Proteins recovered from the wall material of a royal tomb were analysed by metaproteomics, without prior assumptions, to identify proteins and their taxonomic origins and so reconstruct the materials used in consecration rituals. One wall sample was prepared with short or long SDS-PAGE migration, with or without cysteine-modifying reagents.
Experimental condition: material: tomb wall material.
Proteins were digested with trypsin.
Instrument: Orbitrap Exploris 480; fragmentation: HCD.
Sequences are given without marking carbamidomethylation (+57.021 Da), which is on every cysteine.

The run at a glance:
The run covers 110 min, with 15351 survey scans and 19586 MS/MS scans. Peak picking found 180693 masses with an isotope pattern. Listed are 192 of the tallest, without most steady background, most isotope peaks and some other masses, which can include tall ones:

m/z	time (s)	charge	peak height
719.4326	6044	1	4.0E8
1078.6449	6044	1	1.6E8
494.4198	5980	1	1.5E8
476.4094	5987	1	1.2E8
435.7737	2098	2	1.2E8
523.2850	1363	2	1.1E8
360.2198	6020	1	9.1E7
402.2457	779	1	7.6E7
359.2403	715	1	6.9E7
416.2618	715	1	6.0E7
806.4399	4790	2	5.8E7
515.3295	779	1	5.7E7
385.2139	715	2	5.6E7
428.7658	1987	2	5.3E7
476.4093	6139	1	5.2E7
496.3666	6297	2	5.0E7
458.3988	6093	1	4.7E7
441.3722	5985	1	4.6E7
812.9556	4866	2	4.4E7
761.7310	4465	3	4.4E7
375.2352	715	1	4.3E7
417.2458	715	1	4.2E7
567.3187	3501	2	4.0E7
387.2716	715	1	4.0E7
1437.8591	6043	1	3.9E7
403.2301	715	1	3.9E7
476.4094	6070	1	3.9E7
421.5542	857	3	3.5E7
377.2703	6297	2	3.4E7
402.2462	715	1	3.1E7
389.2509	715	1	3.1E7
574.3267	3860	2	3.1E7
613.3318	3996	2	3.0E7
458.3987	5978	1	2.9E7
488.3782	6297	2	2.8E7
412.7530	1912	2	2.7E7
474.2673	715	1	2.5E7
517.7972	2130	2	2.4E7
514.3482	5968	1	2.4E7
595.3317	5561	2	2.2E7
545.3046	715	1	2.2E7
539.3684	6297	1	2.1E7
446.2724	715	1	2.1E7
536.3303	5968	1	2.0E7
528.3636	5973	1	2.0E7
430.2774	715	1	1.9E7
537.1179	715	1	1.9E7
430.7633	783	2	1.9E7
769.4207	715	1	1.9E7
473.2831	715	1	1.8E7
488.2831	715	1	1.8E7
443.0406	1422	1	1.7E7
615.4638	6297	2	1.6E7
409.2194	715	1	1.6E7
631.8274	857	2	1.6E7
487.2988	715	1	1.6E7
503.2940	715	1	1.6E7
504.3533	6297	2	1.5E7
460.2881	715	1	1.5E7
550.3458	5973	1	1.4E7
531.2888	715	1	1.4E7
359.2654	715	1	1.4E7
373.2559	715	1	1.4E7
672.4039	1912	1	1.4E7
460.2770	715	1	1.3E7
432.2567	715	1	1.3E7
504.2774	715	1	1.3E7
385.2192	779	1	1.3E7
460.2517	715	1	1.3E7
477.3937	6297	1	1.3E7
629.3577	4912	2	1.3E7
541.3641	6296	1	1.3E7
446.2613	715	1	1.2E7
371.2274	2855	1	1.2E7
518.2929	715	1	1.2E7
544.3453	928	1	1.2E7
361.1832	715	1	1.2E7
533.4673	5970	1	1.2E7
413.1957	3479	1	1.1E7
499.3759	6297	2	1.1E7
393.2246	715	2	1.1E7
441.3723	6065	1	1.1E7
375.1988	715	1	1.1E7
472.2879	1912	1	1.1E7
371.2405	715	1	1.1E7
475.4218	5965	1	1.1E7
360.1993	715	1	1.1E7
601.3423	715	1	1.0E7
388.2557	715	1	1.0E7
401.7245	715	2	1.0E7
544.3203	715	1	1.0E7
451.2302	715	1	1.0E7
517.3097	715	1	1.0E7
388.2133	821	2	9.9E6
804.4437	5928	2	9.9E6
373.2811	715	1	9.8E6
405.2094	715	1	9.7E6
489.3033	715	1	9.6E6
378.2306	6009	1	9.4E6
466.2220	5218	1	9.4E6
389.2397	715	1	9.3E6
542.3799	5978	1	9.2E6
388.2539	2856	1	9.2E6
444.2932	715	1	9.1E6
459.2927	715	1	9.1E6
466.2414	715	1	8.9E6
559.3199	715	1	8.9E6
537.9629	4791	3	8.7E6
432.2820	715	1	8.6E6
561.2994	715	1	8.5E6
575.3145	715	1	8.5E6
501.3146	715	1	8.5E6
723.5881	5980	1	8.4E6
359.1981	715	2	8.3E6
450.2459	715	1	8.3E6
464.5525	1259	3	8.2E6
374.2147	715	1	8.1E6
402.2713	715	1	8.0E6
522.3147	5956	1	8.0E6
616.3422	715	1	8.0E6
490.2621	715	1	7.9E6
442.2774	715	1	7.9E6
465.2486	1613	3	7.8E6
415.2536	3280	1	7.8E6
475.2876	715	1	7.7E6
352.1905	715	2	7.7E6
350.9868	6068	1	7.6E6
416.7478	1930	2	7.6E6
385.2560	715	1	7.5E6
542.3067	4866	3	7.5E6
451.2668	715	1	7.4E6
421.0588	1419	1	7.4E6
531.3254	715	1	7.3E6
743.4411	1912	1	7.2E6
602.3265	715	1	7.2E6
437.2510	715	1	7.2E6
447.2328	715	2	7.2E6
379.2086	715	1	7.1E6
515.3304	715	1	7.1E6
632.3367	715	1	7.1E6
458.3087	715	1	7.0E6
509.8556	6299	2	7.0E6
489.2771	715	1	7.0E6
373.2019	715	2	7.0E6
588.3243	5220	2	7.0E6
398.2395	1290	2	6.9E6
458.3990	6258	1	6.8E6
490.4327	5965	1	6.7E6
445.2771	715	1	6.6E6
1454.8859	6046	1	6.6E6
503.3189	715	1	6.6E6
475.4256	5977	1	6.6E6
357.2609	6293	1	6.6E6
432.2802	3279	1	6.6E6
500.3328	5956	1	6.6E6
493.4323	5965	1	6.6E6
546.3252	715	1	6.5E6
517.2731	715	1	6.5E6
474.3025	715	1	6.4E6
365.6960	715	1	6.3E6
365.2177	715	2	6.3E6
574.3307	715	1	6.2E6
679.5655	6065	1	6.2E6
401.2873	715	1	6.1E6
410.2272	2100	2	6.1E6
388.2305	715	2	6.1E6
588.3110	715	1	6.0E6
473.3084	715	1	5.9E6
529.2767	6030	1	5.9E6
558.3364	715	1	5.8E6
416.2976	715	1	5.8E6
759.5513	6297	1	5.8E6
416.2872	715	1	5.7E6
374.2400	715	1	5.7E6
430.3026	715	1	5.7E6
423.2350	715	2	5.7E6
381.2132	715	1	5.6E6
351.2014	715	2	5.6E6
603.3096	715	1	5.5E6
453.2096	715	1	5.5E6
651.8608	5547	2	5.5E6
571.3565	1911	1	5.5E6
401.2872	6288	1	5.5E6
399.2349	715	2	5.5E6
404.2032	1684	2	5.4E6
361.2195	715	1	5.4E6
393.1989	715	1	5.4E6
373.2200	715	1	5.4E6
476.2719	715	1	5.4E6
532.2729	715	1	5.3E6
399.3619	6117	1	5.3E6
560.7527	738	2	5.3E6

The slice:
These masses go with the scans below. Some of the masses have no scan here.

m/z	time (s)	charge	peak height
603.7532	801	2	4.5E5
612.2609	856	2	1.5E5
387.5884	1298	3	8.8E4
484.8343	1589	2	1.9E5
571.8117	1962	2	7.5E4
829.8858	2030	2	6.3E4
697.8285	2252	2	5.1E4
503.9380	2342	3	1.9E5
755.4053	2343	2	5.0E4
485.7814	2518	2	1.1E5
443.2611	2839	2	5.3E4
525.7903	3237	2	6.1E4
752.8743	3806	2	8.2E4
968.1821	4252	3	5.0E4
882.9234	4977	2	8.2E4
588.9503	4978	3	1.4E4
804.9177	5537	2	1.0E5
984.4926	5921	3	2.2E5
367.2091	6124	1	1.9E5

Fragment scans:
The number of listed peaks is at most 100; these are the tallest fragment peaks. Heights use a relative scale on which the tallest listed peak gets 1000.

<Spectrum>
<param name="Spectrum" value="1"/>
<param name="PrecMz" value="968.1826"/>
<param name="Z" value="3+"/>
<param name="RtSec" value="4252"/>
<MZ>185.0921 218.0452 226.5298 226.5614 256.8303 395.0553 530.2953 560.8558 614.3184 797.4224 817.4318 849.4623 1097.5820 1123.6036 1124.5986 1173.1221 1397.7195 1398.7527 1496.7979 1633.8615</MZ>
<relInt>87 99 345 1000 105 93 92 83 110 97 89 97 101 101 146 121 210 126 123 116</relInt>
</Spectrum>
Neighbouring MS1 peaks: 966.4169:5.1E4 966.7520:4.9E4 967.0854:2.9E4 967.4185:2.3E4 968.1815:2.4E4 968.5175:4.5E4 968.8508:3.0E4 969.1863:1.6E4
Explained peaks: y6 at 614.3184, y10 at 1097.5820, y13 +SNV at 1397.7195, y14 +V at 1496.7979, y15 +H at 1633.8615, y15 2+ at 817.4318, y21 2+ at 1123.6036, y22 2+ +V at 1173.1221
Top candidate: AGTTGGIVTTEAPIHVSNVQLLEGGEPVR
Confidence: 0.90

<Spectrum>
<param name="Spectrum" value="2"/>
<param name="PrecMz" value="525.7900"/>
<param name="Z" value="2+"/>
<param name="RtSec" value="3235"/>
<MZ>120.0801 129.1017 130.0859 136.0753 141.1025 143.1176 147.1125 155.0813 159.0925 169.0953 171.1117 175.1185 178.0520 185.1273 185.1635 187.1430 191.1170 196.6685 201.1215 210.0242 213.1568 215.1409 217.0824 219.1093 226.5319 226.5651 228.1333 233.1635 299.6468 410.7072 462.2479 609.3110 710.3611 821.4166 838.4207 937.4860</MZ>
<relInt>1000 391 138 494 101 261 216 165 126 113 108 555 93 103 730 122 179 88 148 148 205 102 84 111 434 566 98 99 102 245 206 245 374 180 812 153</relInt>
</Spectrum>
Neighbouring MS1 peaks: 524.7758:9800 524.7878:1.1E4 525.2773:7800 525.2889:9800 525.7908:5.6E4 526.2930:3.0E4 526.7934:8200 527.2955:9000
Explained peaks: y1 +R at 175.1185, y3 +TW at 462.2479, y4 +F at 609.3110, y5 +T at 710.3611, y6 +Q at 838.4207, y7 +V at 937.4860, b2 +IV at 213.1568, y6-H2O 2+ at 410.7072, a2 at 185.1635, int VQ at 228.1333, immonium F at 120.0801, immonium W at 159.0925
Top candidate: IVQTFTWR
Confidence: 0.99

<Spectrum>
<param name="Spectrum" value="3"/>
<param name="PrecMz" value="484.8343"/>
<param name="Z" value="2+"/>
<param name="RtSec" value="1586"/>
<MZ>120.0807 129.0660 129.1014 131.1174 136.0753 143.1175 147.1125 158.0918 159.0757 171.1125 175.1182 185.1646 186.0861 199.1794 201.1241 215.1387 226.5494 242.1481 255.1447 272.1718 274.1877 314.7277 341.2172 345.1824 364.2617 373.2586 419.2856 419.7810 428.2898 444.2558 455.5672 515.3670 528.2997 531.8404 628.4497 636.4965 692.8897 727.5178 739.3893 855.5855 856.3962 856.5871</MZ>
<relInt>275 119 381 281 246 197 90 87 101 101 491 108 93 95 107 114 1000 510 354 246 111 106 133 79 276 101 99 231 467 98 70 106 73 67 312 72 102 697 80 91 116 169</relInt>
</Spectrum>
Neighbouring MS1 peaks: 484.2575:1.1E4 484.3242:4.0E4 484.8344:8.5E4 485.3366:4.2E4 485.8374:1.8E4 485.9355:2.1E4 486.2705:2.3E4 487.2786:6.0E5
Explained peaks: y1 +R at 175.1182, y2 +V at 274.1877, y3 +V at 373.2586, y4 +K[+14.0157] at 515.3670, y5 +I at 628.4497, y5 2+ at 314.7277, y6 +V at 727.5178, y6 2+ at 364.2617, y7 +Q at 855.5855, y7 2+ at 428.2898, b2 +IQ at 242.1481, b3 +V at 341.2172, y1-NH3 at 158.0918, y7-NH3 2+ at 419.7810
Top candidate: IQVIK[+14.0157]VVR
Confidence: 0.90

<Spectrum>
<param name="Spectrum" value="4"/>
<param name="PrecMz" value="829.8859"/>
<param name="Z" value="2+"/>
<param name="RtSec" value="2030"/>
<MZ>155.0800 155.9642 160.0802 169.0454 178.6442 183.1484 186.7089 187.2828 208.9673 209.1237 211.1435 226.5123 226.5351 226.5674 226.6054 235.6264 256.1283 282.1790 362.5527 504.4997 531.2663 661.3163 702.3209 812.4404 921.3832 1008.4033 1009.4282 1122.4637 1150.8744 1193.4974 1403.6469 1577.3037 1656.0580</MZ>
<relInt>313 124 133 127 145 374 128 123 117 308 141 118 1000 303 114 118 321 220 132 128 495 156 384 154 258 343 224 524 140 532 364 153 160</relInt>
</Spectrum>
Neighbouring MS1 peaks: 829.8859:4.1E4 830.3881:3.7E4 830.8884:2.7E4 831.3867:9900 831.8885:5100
Explained peaks: y4 at 531.2663, y7 +CTE at 921.3832, y9 +NS at 1122.4637, y10 +A at 1193.4974, y12 +PL at 1403.6469, y12 2+ at 702.3209, b2 +GP at 155.0800, b3 +T at 256.1283, int PLA at 282.1790
Top candidate: GPTPLANSCTEPCVR
Confidence: 0.90

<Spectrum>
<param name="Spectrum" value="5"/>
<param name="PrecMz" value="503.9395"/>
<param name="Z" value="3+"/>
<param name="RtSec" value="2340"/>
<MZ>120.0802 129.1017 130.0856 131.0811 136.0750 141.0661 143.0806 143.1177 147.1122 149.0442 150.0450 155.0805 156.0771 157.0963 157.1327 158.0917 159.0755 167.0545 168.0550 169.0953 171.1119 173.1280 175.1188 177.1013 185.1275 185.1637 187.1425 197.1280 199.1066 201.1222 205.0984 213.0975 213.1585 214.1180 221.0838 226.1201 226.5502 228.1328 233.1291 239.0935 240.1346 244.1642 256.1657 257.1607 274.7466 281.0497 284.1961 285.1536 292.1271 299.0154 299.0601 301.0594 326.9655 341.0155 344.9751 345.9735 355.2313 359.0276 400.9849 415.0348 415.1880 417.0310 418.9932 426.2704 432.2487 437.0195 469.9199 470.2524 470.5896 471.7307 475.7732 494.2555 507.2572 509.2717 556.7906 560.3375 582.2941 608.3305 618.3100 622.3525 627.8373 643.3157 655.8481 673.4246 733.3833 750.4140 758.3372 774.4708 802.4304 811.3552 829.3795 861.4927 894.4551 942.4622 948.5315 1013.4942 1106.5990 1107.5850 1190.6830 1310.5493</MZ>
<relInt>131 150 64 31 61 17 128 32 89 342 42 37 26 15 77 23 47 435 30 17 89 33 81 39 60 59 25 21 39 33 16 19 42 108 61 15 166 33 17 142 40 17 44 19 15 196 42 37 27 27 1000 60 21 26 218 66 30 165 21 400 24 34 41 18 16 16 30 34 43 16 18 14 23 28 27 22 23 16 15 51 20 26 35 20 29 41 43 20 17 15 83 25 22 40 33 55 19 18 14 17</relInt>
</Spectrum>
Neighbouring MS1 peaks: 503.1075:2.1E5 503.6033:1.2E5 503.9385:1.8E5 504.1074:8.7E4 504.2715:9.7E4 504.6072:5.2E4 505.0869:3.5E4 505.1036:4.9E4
Explained peaks: y1 +H at 156.0771, y2 +G at 213.0975, y6 at 643.3157, y7 +D at 758.3372, y8 +A at 829.3795, y8 2+ at 415.1880, y9 +L at 942.4622, y9 2+ at 471.7307, y10 +A at 1013.4942, y10 2+ at 507.2572, y11 2+ +V at 556.7906, b2 +AA at 143.0806, b3 +A at 214.1180, b4 +A at 285.1536, y8-H2O at 811.3552, a4 at 257.1607
Top candidate: AAAAIVALADSSQKGH
Confidence: 0.90

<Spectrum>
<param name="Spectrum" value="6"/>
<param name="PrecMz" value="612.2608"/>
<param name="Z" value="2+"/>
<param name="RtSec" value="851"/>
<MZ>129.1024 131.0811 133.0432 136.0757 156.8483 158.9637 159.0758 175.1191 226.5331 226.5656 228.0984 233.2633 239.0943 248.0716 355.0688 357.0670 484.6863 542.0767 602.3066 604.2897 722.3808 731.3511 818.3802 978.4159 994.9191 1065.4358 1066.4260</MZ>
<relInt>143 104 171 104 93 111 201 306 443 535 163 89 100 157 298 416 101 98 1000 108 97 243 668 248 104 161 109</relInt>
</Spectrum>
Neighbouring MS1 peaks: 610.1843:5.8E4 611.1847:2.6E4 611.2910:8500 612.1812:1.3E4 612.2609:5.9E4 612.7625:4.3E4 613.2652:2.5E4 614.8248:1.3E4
Explained peaks: y1 +R at 175.1191, y5 at 602.3066, y6 +E at 731.3511, y7 +S at 818.3802, y8 +C at 978.4159, y9 +S at 1065.4358, b2 +AS at 159.0758, b3-H2O at 228.0984, a2 at 131.0811, int SC at 248.0716, immonium C(cam) at 133.0432
Top candidate: ASSCSEPCVAR
Confidence: 0.99

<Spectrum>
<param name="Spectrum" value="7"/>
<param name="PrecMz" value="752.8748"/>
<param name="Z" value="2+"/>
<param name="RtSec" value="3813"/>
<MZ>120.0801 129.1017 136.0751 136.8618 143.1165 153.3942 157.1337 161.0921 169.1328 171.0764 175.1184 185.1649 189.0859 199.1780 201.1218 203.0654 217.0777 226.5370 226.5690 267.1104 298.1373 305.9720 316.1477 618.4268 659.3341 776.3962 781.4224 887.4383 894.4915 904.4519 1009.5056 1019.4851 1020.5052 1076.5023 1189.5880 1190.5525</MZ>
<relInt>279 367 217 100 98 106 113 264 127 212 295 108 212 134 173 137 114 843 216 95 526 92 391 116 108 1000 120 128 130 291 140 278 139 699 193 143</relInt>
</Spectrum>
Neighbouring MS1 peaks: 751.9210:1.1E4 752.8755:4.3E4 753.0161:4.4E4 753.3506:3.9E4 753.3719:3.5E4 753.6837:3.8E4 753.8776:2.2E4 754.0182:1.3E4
Explained peaks: y1 +R at 175.1184, y8 at 776.3962, y9 +Q at 904.4519, y10 +D at 1019.4851, y11 +G at 1076.5023, y12 +L at 1189.5880, b2 +DS at 203.0654, b3 +L at 316.1477, y9-NH3 at 887.4383, b3-H2O at 298.1373, int SL at 201.1218, immonium F at 120.0801
Top candidate: DSLLGDQPGAFASAR
Confidence: 0.99

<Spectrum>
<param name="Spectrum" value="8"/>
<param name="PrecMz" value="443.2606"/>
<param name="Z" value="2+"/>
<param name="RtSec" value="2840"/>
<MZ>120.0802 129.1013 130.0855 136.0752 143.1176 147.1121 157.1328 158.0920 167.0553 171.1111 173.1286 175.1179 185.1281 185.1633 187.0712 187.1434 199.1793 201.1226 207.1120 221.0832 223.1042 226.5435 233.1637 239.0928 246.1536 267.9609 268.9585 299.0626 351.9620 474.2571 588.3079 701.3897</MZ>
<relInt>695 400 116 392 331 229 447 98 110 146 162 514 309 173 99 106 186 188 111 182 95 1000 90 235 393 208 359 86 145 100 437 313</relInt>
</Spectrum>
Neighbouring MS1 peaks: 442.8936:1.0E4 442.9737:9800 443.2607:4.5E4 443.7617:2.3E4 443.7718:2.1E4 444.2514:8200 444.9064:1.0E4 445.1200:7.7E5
Explained peaks: -
Top candidate: no reliable match

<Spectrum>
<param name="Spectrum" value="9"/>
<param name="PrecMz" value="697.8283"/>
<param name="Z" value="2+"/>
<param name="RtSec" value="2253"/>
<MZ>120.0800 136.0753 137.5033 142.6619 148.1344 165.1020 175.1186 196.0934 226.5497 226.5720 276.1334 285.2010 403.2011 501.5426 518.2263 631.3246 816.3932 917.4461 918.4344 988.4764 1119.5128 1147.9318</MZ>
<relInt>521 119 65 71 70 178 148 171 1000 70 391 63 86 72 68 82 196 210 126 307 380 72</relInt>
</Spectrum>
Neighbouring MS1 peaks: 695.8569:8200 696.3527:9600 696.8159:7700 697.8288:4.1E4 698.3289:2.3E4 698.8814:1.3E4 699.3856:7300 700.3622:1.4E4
Explained peaks: y1 +R at 175.1186, y3 +NN at 403.2011, y4 +D at 518.2263, y5 +L at 631.3246, y7 +GQ at 816.3932, y8 +T at 917.4461, y9 +A at 988.4764, y10 +M at 1119.5128, b2 +FQ at 276.1334, immonium F at 120.0800
Top candidate: FQMATGQLDNNR
Confidence: 0.99

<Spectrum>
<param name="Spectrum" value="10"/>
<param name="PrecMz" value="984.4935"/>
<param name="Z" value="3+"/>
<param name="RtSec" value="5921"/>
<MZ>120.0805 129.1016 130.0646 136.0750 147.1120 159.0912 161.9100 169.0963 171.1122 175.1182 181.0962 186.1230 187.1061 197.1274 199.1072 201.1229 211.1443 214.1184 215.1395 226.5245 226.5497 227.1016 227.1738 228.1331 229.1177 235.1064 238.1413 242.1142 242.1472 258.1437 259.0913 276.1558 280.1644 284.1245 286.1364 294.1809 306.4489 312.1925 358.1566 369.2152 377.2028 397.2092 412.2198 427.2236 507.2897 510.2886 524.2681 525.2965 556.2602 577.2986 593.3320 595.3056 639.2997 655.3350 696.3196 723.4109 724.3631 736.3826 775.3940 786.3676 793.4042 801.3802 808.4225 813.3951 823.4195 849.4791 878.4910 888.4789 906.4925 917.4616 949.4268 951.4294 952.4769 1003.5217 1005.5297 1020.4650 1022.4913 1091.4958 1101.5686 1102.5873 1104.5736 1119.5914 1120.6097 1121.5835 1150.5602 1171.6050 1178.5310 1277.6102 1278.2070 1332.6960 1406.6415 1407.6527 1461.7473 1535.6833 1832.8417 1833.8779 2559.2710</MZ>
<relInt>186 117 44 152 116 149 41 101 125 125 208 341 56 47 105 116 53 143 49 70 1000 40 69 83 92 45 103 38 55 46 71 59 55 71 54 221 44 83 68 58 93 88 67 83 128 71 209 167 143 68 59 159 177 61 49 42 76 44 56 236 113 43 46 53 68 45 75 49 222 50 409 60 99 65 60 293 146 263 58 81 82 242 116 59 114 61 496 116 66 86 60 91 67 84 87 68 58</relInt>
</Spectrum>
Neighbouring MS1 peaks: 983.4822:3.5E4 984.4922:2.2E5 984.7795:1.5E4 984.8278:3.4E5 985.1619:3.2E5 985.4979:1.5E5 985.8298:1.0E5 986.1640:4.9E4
Explained peaks: y1 +K at 147.1120, y2 +E at 276.1558, y3 +T at 377.2028, y4 +F at 524.2681, y5 +D at 639.2997, y6 +F at 786.3676, y7 +Y at 949.4268, y8 +A at 1020.4650, y9 +A at 1091.4958, y10 +S at 1178.5310, y11 +V at 1277.6102, y12 +E at 1406.6415, y13 +E at 1535.6833, y16 +PTV at 1832.8417, b2 +NV at 214.1184, b4 +PT at 412.2198, b5 +L at 525.2965, b7 +PT at 723.4109, b11 at 1119.5914, y1-H2O at 129.1016, y2-H2O at 258.1437, b5-H2O at 507.2897, b11-NH3 at 1102.5873, a2 at 186.1230, int PEG at 284.1245, int PTL-H2O at 294.1809, int PTL at 312.1925, int VEE at 358.1566, int PEGL at 397.2092, int PTLPT at 510.2886, int PTVEE at 556.2602, int PTPEGL at 595.3056, immonium F at 120.0805, immonium Y at 136.0750, y12 isotope at 1407.6527
Top candidate: NVPTLPTPEGLPTVEEVSAAYFDFTEK
Confidence: 0.99

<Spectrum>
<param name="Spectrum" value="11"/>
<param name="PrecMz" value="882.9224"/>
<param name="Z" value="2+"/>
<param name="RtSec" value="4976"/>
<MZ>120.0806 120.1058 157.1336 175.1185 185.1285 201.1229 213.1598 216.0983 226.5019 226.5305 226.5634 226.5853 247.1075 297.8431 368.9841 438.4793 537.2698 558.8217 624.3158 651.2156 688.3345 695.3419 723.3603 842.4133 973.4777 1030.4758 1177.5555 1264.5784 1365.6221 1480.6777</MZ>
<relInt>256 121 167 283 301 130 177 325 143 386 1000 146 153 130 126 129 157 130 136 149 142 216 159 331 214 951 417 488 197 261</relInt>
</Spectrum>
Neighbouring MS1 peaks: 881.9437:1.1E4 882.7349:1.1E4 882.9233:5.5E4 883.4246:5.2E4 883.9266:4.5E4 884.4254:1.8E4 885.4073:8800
Explained peaks: y1 +R at 175.1185, y5 at 537.2698, y6 +S at 624.3158, y7 +A at 695.3419, y8 +F at 842.4133, y10 +GM at 1030.4758, y11 +F at 1177.5555, y12 +S at 1264.5784, y13 +T at 1365.6221, b2 +AL at 185.1285, a2 at 157.1336, int TN at 216.0983, immonium F at 120.0806
Top candidate: ALTNTSFGMFASGFGTR
Confidence: 0.99

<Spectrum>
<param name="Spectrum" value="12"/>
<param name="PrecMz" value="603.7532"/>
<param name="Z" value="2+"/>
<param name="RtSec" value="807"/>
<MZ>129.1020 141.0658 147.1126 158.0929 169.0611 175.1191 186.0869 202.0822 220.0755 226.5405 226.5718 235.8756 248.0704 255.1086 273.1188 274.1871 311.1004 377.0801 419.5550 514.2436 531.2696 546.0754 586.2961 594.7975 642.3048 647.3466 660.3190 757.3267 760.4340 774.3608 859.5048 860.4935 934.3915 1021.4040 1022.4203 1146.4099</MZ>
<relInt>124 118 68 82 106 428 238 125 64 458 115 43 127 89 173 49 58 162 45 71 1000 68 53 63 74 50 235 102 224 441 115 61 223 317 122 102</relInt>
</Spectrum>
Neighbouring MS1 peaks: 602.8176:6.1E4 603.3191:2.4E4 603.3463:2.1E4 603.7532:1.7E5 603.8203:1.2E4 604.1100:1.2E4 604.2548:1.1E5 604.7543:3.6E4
Explained peaks: y1 +R at 175.1191, y2 +V at 274.1871, y4 +PC at 531.2696, y5 +E at 660.3190, y6 +N at 774.3608, y7 +C at 934.3915, y8 +S at 1021.4040, b2 +AN at 186.0869, b3 +S at 273.1188, y4-NH3 at 514.2436, y5-H2O at 642.3048, y6-NH3 at 757.3267, b2-NH3 at 169.0611, b3-H2O at 255.1086, a2 at 158.0929, int NS at 202.0822, int SC-CO at 220.0755, int SC at 248.0704
Top candidate: ANSCNEPCVR
Confidence: 0.99

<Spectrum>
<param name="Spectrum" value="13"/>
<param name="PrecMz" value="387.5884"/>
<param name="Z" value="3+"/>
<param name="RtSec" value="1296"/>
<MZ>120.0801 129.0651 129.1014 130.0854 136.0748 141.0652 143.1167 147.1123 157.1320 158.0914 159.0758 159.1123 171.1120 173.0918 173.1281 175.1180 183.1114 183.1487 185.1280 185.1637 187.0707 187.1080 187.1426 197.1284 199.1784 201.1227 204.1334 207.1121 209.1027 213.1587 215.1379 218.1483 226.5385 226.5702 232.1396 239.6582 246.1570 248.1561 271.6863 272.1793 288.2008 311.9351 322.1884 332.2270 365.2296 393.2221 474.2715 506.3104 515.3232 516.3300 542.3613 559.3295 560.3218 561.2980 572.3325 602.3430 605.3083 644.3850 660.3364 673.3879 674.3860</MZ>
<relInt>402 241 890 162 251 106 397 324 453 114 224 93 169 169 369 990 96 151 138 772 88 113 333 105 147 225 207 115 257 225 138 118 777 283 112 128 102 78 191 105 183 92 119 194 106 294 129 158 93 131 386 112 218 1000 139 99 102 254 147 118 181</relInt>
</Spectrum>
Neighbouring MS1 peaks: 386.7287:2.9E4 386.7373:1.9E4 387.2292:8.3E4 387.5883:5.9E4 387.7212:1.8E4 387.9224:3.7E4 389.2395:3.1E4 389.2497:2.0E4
Explained peaks: y1 +K at 147.1123, y2 +G at 204.1334, y3 +K at 332.2270, y5 +PI at 542.3613, y5 2+ at 271.6863, b2 +IA at 185.1280, b3 +H at 322.1884, b4 +A at 393.2221, b5 +I at 506.3104, y1-H2O at 129.1014, y1-NH3 at 130.0854, y2-NH3 at 187.1080, a2 at 157.1320, a4 at 365.2296
Top candidate: IAHAILPIKGK
Confidence: 0.70
Could also be: IAHALLPIKGK, probability 0.30
Mass alone cannot separate the I and L versions.

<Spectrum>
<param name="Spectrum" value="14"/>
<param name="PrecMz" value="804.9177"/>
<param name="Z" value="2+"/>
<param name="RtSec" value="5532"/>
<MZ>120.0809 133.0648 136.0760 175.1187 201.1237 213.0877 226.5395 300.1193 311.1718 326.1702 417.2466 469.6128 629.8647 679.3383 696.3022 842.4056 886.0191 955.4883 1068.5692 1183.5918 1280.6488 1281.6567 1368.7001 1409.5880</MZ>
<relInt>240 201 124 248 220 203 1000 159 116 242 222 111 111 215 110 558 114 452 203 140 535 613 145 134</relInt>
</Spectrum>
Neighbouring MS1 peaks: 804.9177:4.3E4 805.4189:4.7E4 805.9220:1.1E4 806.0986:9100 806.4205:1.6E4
Explained peaks: y1 +R at 175.1187, y3 +IE at 417.2466, y5 +FD at 679.3383, y6 +Y at 842.4056, y7 +I at 955.4883, y8 +L at 1068.5692, y9 +D at 1183.5918, y10 +P at 1280.6488, b4-H2O at 311.1718, int LS at 201.1237, int PD at 213.0877, int SPD at 300.1193, int PDL at 326.1702, immonium F at 120.0809, immonium Y at 136.0760, y10 isotope at 1281.6567
Top candidate: AGLSPDLIYFDIER
Confidence: 0.99

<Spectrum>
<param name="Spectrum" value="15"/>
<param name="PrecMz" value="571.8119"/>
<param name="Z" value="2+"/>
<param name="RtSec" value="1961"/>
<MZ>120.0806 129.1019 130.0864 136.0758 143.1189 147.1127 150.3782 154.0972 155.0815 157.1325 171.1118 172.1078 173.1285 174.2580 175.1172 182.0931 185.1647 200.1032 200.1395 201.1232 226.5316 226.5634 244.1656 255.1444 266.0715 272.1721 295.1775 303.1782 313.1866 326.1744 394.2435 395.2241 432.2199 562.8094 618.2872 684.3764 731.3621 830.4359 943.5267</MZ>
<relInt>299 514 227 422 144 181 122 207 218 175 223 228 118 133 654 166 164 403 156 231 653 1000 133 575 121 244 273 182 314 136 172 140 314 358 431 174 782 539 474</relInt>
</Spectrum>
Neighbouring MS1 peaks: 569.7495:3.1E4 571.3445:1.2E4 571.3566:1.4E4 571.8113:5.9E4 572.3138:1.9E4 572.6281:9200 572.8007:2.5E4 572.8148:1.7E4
Explained peaks: y1 +R at 175.1172, y2 +Q at 303.1782, y3 +E at 432.2199, y5 +AD at 618.2872, y6 +L at 731.3621, y7 +V at 830.4359, y8 +L at 943.5267, b2 +QA at 200.1032, b3 +L at 313.1866, b2-H2O at 182.0931, b3-H2O at 295.1775, b4-H2O at 394.2435, b4-NH3 at 395.2241, a2 at 172.1078, precursor-H2O 2+ at 562.8094
Top candidate: QALVLADEQR
Confidence: 0.99

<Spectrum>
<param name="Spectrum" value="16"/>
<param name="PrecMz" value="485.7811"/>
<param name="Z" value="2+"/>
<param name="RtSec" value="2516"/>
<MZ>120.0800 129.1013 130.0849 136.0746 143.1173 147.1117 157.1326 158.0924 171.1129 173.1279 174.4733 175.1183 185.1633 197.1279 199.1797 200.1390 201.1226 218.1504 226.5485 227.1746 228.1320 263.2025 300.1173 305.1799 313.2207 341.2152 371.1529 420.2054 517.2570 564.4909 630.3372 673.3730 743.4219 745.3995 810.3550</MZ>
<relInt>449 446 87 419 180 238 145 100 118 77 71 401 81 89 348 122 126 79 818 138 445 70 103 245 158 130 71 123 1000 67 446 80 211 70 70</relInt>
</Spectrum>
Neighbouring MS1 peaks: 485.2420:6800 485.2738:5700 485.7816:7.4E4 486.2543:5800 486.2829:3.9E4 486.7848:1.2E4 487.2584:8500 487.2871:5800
Explained peaks: y1 +K at 147.1117, y2 +A at 218.1504, y3 +S at 305.1799, y4 +D at 420.2054, y5 +P at 517.2570, y6 +I at 630.3372, y7 +I at 743.4219, b3 +GGI at 228.1320, b4 +I at 341.2152, y1-H2O at 129.1013, y1-NH3 at 130.0849, y2-NH3 at 201.1226, a3 at 200.1390, a4 at 313.2207, int GI-CO at 143.1173, int GI at 171.1129, int II-CO at 199.1797, int II at 227.1746, int PDS at 300.1173, int PDSA at 371.1529
Top candidate: GGIIIPDSAK
Confidence: 0.99

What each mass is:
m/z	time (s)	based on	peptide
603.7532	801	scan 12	ANSCNEPCVR
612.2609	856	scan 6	ASSCSEPCVAR
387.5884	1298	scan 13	IAHAILPIKGK (I or L uncertain)
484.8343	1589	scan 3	IQVIK[+14.0157]VVR
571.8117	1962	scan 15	QALVLADEQR
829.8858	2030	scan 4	GPTPLANSCTEPCVR
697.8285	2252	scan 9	FQMATGQLDNNR
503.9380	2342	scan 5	AAAAIVALADSSQKGH
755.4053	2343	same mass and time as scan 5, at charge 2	AAAAIVALADSSQKGH
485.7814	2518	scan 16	GGIIIPDSAK
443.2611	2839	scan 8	unassigned
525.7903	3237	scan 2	IVQTFTWR
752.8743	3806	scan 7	DSLLGDQPGAFASAR
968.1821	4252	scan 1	AGTTGGIVTTEAPIHVSNVQLLEGGEPVR
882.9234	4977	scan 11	ALTNTSFGMFASGFGTR
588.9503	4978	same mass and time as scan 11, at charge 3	ALTNTSFGMFASGFGTR
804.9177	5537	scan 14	AGLSPDLIYFDIER
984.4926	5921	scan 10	NVPTLPTPEGLPTVEEVSAAYFDFTEK
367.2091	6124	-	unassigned